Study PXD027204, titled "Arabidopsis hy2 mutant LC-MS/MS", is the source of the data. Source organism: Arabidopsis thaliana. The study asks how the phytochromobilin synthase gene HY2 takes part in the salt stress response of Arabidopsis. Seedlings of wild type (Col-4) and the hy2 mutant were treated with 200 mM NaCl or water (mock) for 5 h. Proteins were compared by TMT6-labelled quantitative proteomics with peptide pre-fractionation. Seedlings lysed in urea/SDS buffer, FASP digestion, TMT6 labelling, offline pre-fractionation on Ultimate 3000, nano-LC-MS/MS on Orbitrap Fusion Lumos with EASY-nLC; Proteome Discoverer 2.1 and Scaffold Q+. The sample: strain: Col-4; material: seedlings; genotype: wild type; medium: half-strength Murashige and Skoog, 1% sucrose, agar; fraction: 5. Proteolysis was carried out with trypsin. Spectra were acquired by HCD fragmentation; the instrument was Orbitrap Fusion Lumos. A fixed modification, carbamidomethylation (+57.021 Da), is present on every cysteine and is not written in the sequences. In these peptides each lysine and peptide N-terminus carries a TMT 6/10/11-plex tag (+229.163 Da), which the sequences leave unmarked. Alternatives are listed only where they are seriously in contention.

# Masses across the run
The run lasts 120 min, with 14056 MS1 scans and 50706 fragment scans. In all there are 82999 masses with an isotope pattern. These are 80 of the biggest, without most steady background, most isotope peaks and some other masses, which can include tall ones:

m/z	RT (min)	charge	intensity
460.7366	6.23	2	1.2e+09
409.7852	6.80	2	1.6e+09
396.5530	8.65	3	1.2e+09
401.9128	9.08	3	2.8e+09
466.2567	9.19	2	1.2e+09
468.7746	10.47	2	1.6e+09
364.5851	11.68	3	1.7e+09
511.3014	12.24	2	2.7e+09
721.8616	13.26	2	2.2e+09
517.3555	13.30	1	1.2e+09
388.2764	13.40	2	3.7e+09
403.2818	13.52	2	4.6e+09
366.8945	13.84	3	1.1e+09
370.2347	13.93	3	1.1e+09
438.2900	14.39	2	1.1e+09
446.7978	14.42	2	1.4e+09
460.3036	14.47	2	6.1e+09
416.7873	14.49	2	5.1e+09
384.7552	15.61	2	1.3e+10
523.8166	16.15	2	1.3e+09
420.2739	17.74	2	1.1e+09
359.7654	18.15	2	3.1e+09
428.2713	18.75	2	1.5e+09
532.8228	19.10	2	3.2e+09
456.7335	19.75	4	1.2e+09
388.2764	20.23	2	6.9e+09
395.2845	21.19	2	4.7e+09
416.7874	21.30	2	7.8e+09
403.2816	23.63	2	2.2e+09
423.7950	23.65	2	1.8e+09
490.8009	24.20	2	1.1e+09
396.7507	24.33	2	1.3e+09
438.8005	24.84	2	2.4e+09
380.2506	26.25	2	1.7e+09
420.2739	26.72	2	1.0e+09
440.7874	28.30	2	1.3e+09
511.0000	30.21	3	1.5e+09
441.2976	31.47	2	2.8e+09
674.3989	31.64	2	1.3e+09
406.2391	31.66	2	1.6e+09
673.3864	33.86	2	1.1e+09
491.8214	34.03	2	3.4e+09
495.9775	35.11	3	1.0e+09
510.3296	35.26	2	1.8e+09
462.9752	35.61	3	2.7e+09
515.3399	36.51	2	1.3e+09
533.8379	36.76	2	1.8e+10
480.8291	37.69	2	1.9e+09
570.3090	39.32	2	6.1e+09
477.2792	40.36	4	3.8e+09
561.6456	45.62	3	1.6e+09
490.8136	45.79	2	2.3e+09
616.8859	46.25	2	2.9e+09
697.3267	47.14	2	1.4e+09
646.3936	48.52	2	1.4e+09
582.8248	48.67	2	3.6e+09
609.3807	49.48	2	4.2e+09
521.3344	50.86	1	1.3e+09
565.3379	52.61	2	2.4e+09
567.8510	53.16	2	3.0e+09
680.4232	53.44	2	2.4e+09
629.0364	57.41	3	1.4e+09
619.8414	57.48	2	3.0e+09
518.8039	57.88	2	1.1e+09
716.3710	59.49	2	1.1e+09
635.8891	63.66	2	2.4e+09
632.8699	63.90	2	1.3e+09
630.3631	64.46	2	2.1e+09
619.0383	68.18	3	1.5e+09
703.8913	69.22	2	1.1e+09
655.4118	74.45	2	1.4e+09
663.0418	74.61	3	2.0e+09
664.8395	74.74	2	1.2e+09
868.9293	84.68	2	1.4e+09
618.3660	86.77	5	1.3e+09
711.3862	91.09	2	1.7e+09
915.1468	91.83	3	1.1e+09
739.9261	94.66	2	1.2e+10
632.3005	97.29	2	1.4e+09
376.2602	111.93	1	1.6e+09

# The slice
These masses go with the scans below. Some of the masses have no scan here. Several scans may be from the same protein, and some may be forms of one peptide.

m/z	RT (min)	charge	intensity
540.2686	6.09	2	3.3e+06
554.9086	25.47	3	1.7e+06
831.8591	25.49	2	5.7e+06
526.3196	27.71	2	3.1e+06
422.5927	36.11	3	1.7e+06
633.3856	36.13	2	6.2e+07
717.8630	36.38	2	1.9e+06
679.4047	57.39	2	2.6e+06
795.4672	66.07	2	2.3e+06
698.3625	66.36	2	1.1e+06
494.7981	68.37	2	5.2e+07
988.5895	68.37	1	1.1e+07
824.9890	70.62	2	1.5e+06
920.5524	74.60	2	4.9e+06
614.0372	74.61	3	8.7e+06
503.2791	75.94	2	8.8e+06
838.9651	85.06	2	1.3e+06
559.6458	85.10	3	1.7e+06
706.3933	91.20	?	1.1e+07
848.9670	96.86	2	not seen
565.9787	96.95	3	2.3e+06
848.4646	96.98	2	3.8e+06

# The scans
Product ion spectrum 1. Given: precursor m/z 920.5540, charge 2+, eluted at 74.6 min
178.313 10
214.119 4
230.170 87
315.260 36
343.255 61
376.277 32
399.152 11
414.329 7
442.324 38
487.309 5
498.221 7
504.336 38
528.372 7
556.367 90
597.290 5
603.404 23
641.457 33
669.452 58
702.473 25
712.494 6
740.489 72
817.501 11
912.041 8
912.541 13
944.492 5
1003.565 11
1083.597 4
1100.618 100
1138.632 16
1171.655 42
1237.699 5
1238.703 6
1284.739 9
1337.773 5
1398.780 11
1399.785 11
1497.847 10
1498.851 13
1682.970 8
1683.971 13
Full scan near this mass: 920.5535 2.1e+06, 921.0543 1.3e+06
Ions assigned: 376.277 [y1], 504.336 [y2], 603.404 [y3], 702.473 [y4], 817.501 [y5], 1003.565 [y7], 1100.618 [y8], 1171.655 [y9], 1284.739 [y10], 1398.780 [y11], 1497.847 [y12], 343.255 [b1], 442.324 [b2], 556.367 [b3], 669.452 [b4], 740.489 [b5], 1138.632 [b9], 1237.699 [b10], 487.309 [y2-NH3], 1083.597 [y8-NH3], 315.260 [a1], 414.329 [a2], 528.372 [a3], 641.457 [a4], 712.494 [a5], 912.041 [prec-NH3++], 214.119 [int VN], 399.152 [int PGED], 498.221 [int PGEDV], 597.290 [int PGEDVV], 230.170 [whole tag], 912.541 [prec-NH3++ 13C], 1238.703 [b10 13C], 1399.785 [y11 13C], 1498.851 [y12 13C]
Best candidate: IVNIAPGEDVVQK
Match probability: 99%
Protein: AT-hook motif nuclear-localized protein 14 (AHL14, A1L4X7)

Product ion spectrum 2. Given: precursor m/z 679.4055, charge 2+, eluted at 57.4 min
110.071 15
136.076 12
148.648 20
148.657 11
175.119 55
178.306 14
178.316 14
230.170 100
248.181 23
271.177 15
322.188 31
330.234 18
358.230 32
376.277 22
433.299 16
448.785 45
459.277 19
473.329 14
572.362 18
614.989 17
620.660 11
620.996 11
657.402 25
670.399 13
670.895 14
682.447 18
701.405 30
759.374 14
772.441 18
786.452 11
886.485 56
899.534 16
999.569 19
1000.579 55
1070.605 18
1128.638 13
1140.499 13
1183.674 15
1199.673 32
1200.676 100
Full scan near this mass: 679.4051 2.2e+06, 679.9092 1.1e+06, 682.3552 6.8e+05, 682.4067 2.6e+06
Ions assigned: 175.119 [y1], 657.402 [y6], 786.452 [y7], 899.534 [y8], 1000.579 [y9], 358.230 [b1], 459.277 [b2], 572.362 [b3], 701.405 [b4], 772.441 [b5], 886.485 [b6], 999.569 [b7], 1070.605 [b8], 271.177 [y2-NH3], 330.234 [a1], 670.399 [prec-H2O++], 670.895 [prec-NH3++], 230.170 [whole tag]
Best candidate: QTIEANLALR
Match probability: 99%
Protein: ATP synthase epsilon chain, chloroplastic (atpE, P09468)

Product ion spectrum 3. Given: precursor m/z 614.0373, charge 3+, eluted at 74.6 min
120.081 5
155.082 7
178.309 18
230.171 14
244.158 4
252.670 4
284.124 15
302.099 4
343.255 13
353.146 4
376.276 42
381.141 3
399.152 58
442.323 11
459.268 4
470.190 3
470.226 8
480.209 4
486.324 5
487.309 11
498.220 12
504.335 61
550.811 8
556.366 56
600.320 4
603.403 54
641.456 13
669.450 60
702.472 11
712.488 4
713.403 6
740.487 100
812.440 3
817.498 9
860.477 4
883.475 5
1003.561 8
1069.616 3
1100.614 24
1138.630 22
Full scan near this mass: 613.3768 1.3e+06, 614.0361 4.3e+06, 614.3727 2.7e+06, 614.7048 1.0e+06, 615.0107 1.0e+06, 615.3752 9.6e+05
The same neutral mass as scan 1, in a different charge state and at about the same time. Recurring here: scan 1's b9, y1, y2, y3, y4, y5, y7 and y8.
Ions assigned: 376.276 [y1], 504.335 [y2], 252.670 [y2++], 603.403 [y3], 702.472 [y4], 817.498 [y5], 1003.561 [y7], 1100.614 [y8], 550.811 [y8++], 343.255 [b1], 442.323 [b2], 556.366 [b3], 669.450 [b4], 740.487 [b5], 1138.630 [b9], 486.324 [y2-H2O], 487.309 [y2-NH3], 244.158 [y2-NH3++], 641.456 [a4], 712.488 [a5], 155.082 [int PG], 284.124 [int PGE], 302.099 [int GED], 399.152 [int PGED], 498.220 [int PGEDV], 230.171 [whole tag]
Best candidate: IVNIAPGEDVVQK
Match probability: 99%
Protein: AT-hook motif nuclear-localized protein 14 (AHL14, A1L4X7)

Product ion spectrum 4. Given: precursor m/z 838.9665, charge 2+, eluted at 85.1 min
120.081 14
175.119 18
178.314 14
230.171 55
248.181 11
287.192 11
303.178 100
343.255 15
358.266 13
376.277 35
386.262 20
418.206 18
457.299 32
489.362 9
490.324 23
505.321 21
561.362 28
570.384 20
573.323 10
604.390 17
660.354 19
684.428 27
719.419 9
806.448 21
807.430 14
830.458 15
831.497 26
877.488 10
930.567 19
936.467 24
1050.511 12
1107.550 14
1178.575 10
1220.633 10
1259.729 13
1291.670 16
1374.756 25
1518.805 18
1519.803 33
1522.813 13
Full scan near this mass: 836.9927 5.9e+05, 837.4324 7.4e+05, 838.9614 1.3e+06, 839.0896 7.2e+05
Ions assigned: 175.119 [y1], 303.178 [y2], 418.206 [y3], 1107.550 [y9], 1220.633 [y10], 1291.670 [y11], 287.192 [b1], 386.262 [b2], 457.299 [b3], 570.384 [b4], 684.428 [b5], 831.497 [b6], 930.567 [b7], 1259.729 [b10], 1374.756 [b11], 358.266 [a2], 830.458 [prec-NH3++], 120.081 [imm(F)], 230.171 [whole tag]
Best candidate: GVAINFVTLDDQR
Match probability: 99%
Protein: Eukaryotic initiation factor 4A-2 (TIF4A-2, P41377)

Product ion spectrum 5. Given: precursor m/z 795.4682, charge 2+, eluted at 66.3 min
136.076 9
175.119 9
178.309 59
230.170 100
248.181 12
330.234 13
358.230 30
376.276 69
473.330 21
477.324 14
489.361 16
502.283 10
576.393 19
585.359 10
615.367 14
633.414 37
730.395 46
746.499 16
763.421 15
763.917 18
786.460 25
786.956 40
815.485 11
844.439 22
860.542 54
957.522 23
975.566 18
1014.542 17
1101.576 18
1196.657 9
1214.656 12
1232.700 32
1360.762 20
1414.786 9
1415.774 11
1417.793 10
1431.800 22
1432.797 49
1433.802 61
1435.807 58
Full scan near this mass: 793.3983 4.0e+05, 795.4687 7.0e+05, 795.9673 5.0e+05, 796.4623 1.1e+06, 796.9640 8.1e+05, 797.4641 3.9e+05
Ions assigned: 376.276 [y1], 489.361 [y2], 576.393 [y3], 633.414 [y4], 746.499 [y5], 860.542 [y6], 975.566 [y7], 1232.700 [y10], 358.230 [b1], 502.283 [b3], 615.367 [b4], 730.395 [b5], 844.439 [b6], 957.522 [b7], 1014.542 [b8], 1101.576 [b9], 1214.656 [b10], 1196.657 [b10-H2O], 330.234 [a1], 786.460 [prec-H2O++], 786.956 [prec-NH3++], 230.170 [whole tag]
Best candidate: QGSLDNLGSLK
Match probability: 99%
Protein: hypothetical protein (At5g19140, A0A178UAU4)

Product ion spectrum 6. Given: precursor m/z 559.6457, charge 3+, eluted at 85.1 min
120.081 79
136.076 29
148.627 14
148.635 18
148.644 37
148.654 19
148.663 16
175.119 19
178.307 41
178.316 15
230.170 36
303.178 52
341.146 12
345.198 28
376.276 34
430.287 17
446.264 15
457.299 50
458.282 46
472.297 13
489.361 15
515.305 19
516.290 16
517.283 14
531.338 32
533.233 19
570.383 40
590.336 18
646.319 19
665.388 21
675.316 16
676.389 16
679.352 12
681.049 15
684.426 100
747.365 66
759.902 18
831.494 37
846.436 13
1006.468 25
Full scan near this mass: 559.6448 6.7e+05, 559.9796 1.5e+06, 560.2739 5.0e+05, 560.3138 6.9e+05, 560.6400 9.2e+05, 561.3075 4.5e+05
Same neutral mass as scan 4, at another charge and at about the same time. The peaks in common include scan 4's b3, b4, b5, b6, y1 and y2.
Ions assigned: 175.119 [y1], 303.178 [y2], 533.233 [y4], 646.319 [y5], 747.365 [y6], 846.436 [y7], 457.299 [b3], 570.383 [b4], 684.426 [b5], 831.494 [b6], 120.081 [imm(F)], 230.170 [whole tag]
Best candidate: GVAINFVTLDDQR
Match probability: 99%
Protein: Eukaryotic initiation factor 4A-2 (TIF4A-2, P41377)

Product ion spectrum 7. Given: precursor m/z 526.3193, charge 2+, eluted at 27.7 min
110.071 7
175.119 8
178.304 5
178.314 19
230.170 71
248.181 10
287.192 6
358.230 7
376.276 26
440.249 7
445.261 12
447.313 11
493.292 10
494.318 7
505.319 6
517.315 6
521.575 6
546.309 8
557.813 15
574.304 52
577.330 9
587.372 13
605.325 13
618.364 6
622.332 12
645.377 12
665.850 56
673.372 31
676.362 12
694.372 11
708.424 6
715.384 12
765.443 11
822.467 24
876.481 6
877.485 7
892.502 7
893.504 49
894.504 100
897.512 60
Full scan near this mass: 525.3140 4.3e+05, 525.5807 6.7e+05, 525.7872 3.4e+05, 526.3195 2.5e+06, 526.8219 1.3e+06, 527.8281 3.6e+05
Ions assigned: 376.276 [y1], 447.313 [y2], 708.424 [y5], 765.443 [y6], 287.192 [b1], 605.325 [b5], 676.362 [b6], 440.249 [b4-H2O], 577.330 [a5], 517.315 [prec-H2O++], 230.170 [whole tag]
Best candidate: GGGGFAK
Match probability: 90%
Protein: SWIB complex BAF60b domain-containing protein (AN1_LOCUS13322, A0A654FAH3)

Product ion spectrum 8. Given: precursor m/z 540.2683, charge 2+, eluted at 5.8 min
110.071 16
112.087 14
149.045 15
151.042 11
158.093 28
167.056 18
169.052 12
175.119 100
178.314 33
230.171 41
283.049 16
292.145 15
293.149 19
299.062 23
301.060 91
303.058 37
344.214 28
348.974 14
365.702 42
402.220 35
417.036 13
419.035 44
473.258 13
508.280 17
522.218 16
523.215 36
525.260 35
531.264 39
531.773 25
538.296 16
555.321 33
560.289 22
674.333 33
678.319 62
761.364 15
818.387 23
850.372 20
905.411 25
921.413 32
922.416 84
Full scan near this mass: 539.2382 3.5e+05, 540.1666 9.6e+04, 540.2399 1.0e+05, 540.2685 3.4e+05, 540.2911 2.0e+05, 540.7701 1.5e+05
Ions assigned: 175.119 [y1], 678.319 [y7], 402.220 [b2], 473.258 [b3], 560.289 [b4], 674.333 [b5], 761.364 [b6], 818.387 [b7], 905.411 [b8], 158.093 [y1-NH3], 531.264 [prec-H2O++], 112.087 [imm(R-NH3)], 230.171 [whole tag]
Best candidate: GDASNSGSR
Match probability: 99%
Protein: AT-hook motif nuclear-localized protein 14 (AHL14, A1L4X7)

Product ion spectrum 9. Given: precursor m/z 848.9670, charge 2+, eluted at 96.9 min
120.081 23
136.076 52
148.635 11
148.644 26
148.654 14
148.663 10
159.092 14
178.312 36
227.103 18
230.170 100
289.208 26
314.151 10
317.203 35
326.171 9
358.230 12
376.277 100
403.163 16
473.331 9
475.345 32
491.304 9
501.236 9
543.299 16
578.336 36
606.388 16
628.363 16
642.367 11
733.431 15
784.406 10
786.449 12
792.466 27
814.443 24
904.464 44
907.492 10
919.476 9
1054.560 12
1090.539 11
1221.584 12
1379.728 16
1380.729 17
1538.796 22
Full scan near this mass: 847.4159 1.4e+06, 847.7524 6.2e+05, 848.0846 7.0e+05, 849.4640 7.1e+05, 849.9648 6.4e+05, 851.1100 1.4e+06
Ions assigned: 376.277 [y1], 475.345 [y2], 606.388 [y3], 792.466 [y4], 907.492 [y5], 1054.560 [y6], 1379.728 [y9], 317.203 [b1], 543.299 [b3], 642.367 [b4], 904.464 [b6], 1090.539 [b7], 1221.584 [b8], 289.208 [a1], 227.103 [int PE], 326.171 [int PEV], 120.081 [imm(F)], 159.092 [imm(W)], 230.170 [whole tag], 1380.729 [y9 13C]
Best candidate: SPEVFDWMVK as its M+1 isotope
Match probability: 99%
Protein: IAA-amino acid hydrolase ILR1-like 2 (ILL2, P54970)

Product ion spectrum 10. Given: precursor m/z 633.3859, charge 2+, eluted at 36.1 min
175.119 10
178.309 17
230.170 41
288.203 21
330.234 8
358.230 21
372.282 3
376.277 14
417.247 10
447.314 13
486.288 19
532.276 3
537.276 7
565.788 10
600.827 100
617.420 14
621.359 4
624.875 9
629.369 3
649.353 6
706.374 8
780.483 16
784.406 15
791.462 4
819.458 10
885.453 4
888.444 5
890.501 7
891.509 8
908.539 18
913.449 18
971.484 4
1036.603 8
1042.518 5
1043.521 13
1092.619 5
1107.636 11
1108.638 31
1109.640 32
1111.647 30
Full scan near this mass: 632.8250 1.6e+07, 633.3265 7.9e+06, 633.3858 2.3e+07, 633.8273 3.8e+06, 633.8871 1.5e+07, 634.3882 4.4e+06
Ions assigned: 376.277 [y1], 447.314 [y2], 617.420 [y4], 780.483 [y5], 908.539 [y6], 358.230 [b1], 486.288 [b2], 649.353 [b3], 706.374 [b4], 819.458 [b5], 890.501 [b6], 891.509 [y6-NH3], 330.234 [a1], 621.359 [a3], 791.462 [a5], 624.875 [prec-NH3++], 230.170 [whole tag]
Best candidate: QQYGLAK
Match probability: 99%
Protein: hypothetical protein (At5g19140, A0A178UAU4)

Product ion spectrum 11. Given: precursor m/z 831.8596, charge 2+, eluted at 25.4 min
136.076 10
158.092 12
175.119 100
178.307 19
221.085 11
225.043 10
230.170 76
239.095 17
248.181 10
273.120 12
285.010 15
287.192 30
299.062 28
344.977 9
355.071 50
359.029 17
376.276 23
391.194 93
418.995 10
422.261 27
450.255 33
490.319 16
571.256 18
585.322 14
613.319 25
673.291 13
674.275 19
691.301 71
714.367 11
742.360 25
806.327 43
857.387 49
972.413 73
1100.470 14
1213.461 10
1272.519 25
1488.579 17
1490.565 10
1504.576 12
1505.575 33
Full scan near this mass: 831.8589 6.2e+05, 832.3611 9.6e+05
Ions assigned: 175.119 [y1], 391.194 [y3], 691.301 [y6], 806.327 [y7], 1213.461 [y10], 287.192 [b1], 450.255 [b2], 613.319 [b3], 742.360 [b4], 857.387 [b5], 972.413 [b6], 1100.470 [b7], 1272.519 [b9], 158.092 [y1-NH3], 273.120 [y2-NH3], 673.291 [y6-H2O], 674.275 [y6-NH3], 422.261 [a2], 585.322 [a3], 714.367 [a4], 136.076 [imm(Y)], 230.170 [whole tag]
Best candidate: GYYEDDQGDTDR
Match probability: 99%
Protein: U1 small nuclear ribonucleoprotein 70 kDa (RNU1, Q42404)

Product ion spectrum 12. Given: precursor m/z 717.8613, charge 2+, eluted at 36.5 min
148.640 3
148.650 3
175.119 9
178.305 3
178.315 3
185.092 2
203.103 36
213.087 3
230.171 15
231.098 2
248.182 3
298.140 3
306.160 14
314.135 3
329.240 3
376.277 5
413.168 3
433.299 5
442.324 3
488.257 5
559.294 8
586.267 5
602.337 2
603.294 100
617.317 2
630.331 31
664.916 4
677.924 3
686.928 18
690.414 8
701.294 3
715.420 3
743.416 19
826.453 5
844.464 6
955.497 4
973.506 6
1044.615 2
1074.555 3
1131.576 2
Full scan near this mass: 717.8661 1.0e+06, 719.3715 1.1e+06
Ions assigned: 203.103 [y2], 488.257 [b2], 559.294 [b3], 630.331 [b4], 743.416 [b5], 844.464 [b6], 973.506 [b7], 1074.555 [b8], 1131.576 [b9], 185.092 [y2-H2O], 826.453 [b6-H2O], 955.497 [b7-H2O], 602.337 [a4], 715.420 [a5], 230.171 [whole tag]
Best candidate: EEAAITETGTPS
Match probability: 99%
Protein: hypothetical protein (AT9943_LOCUS17185, A0A7G2F8V5)

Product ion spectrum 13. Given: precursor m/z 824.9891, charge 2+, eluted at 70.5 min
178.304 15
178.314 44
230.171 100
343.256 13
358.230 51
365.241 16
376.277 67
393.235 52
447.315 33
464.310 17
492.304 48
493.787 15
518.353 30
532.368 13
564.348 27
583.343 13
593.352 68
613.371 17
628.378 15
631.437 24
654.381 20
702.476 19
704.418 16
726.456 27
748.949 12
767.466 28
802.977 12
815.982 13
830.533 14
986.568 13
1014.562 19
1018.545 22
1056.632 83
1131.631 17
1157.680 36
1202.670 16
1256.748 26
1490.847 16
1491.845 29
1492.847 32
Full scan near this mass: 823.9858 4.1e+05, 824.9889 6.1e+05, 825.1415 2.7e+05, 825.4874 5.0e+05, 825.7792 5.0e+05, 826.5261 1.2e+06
Ions assigned: 376.277 [y1], 447.315 [y2], 518.353 [y3], 631.437 [y4], 702.476 [y5], 830.533 [y6], 1056.632 [y8], 1157.680 [y9], 1256.748 [y10], 393.235 [b1], 492.304 [b2], 593.352 [b3], 1018.545 [b7], 1131.631 [b8], 1202.670 [b9], 365.241 [a1], 464.310 [a2], 815.982 [prec-H2O++], 230.171 [whole tag]
Best candidate: YVTPEQALAAK
Match probability: 99%
Protein: AT-hook motif nuclear-localized protein 14 (AHL14, A1L4X7)

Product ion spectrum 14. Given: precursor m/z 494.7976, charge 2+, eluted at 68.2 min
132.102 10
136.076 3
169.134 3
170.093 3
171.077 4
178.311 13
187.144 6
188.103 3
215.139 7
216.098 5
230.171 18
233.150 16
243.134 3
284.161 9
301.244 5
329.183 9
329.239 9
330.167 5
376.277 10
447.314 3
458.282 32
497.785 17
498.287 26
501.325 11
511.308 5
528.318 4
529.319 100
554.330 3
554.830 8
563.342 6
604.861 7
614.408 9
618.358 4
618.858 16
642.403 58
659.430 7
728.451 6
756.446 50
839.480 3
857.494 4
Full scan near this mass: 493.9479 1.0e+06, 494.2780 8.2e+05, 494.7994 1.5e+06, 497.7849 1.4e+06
Ions assigned: 132.102 [y1], 233.150 [y2], 329.239 [b1], 458.282 [b2], 529.319 [b3], 642.403 [b4], 756.446 [b5], 857.494 [b6], 215.139 [y2-H2O], 329.183 [y3-H2O], 330.167 [y3-NH3], 511.308 [b3-H2O], 839.480 [b6-H2O], 301.244 [a1], 501.325 [a3], 614.408 [a4], 728.451 [a5], 188.103 [int NT-CO], 216.098 [int NT], 230.171 [whole tag]
Best candidate: VEALNTI
Match probability: 99%
Protein: ATP synthase epsilon chain, chloroplastic (atpE, P09468)

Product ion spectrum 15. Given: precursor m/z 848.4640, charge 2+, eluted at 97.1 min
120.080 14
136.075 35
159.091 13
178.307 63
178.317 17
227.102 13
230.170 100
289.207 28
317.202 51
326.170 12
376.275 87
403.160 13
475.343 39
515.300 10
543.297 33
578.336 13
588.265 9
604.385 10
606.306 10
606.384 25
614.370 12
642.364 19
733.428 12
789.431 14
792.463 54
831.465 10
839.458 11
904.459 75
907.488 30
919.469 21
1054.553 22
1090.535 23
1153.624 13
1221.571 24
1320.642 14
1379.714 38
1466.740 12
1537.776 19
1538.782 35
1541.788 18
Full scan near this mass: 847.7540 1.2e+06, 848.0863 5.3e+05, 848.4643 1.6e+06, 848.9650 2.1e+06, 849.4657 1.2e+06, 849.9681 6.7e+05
Ions assigned: 376.275 [y1], 475.343 [y2], 606.384 [y3], 792.463 [y4], 907.488 [y5], 1054.553 [y6], 1153.624 [y7], 1379.714 [y9], 317.202 [b1], 543.297 [b3], 642.364 [b4], 789.431 [b5], 904.459 [b6], 1090.535 [b7], 1221.571 [b8], 1320.642 [b9], 289.207 [a1], 515.300 [a3], 614.370 [a4], 839.458 [prec-H2O++], 227.102 [int PE], 326.170 [int PEV], 588.265 [int PEVFD], 120.080 [imm(F)], 159.091 [imm(W)], 230.170 [whole tag]
Best candidate: SPEVFDWMVK
Match probability: 99%
Protein: IAA-amino acid hydrolase ILR1-like 2 (ILL2, P54970)

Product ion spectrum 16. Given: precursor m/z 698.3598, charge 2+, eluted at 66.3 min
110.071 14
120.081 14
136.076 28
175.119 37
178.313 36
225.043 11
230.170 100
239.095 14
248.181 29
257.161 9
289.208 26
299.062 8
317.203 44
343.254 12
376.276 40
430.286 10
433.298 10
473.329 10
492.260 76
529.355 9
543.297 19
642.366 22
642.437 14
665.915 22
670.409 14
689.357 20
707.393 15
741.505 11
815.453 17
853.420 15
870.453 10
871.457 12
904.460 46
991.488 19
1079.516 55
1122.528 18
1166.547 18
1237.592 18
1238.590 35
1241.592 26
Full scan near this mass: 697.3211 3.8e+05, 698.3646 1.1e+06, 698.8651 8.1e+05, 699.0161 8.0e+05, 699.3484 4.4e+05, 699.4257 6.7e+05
Ions assigned: 175.119 [y1], 492.260 [y4], 853.420 [y7], 1079.516 [y9], 317.203 [b1], 543.297 [b3], 642.366 [b4], 904.460 [b6], 991.488 [b7], 1122.528 [b8], 257.161 [y2-NH3], 289.208 [a1], 689.357 [prec-H2O++], 120.081 [imm(F)], 230.170 [whole tag]
Best candidate: SPEVFDSMVR
Match probability: 99%
Protein: a variant or close relative of IAA-amino acid hydrolase ILR1-like 2 (ILL2, P54970)

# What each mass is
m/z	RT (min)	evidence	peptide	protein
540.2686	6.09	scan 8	GDASNSGSR	AHL14
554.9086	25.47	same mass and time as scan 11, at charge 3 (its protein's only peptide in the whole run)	GYYEDDQGDTDR	RNU1 (rests on one peptide)
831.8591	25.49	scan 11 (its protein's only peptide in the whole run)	GYYEDDQGDTDR	RNU1 (rests on one peptide)
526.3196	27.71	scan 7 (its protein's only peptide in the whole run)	GGGGFAK	SWIB complex BAF60b domain-containing protein (A0A654FAH3) (rests on one peptide)
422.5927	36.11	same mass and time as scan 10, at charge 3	QQYGLAK	hypothetical protein (A0A178UAU4)
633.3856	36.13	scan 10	QQYGLAK	hypothetical protein (A0A178UAU4)
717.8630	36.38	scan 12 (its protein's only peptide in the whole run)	EEAAITETGTPS	hypothetical protein (A0A7G2F8V5) (rests on one peptide)
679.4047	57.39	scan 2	QTIEANLALR	atpE
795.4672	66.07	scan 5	QGSLDNLGSLK	hypothetical protein (A0A178UAU4)
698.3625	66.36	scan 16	SPEVFDSMVR	a variant or close relative of ILL2
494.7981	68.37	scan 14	VEALNTI	atpE
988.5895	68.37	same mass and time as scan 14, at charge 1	VEALNTI	atpE
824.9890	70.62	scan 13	YVTPEQALAAK	AHL14
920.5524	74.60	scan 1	IVNIAPGEDVVQK	AHL14
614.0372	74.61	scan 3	IVNIAPGEDVVQK	AHL14
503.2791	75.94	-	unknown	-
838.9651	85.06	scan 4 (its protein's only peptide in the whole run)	GVAINFVTLDDQR	TIF4A-2 (rests on one peptide)
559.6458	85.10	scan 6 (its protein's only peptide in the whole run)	GVAINFVTLDDQR	TIF4A-2 (rests on one peptide)
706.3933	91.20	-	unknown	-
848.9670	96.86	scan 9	SPEVFDWMVK as its M+1 isotope	ILL2
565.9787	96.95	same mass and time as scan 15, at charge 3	SPEVFDWMVK	ILL2
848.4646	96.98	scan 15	SPEVFDWMVK	ILL2

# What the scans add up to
- Scans 1, 3, 8 and 13: 3 peptides of AT-hook motif nuclear-localized protein 14 (AHL14, A1L4X7). These scans cover residues 114-124, 175-187 and 298-306 of its 411 residues.
- Scans 2 and 14: 2 peptides of ATP synthase epsilon chain, chloroplastic (atpE, P09468). These scans cover residues 111-120 and 126-132 of its 132 residues.
- Scans 5 and 10: 2 peptides of hypothetical protein (At5g19140, A0A178UAU4). These scans cover residues 81-98 of its 234 residues.
- Scans 9, 15 and 16: 2 peptides of IAA-amino acid hydrolase ILR1-like 2 (ILL2, P54970) or of its close relatives.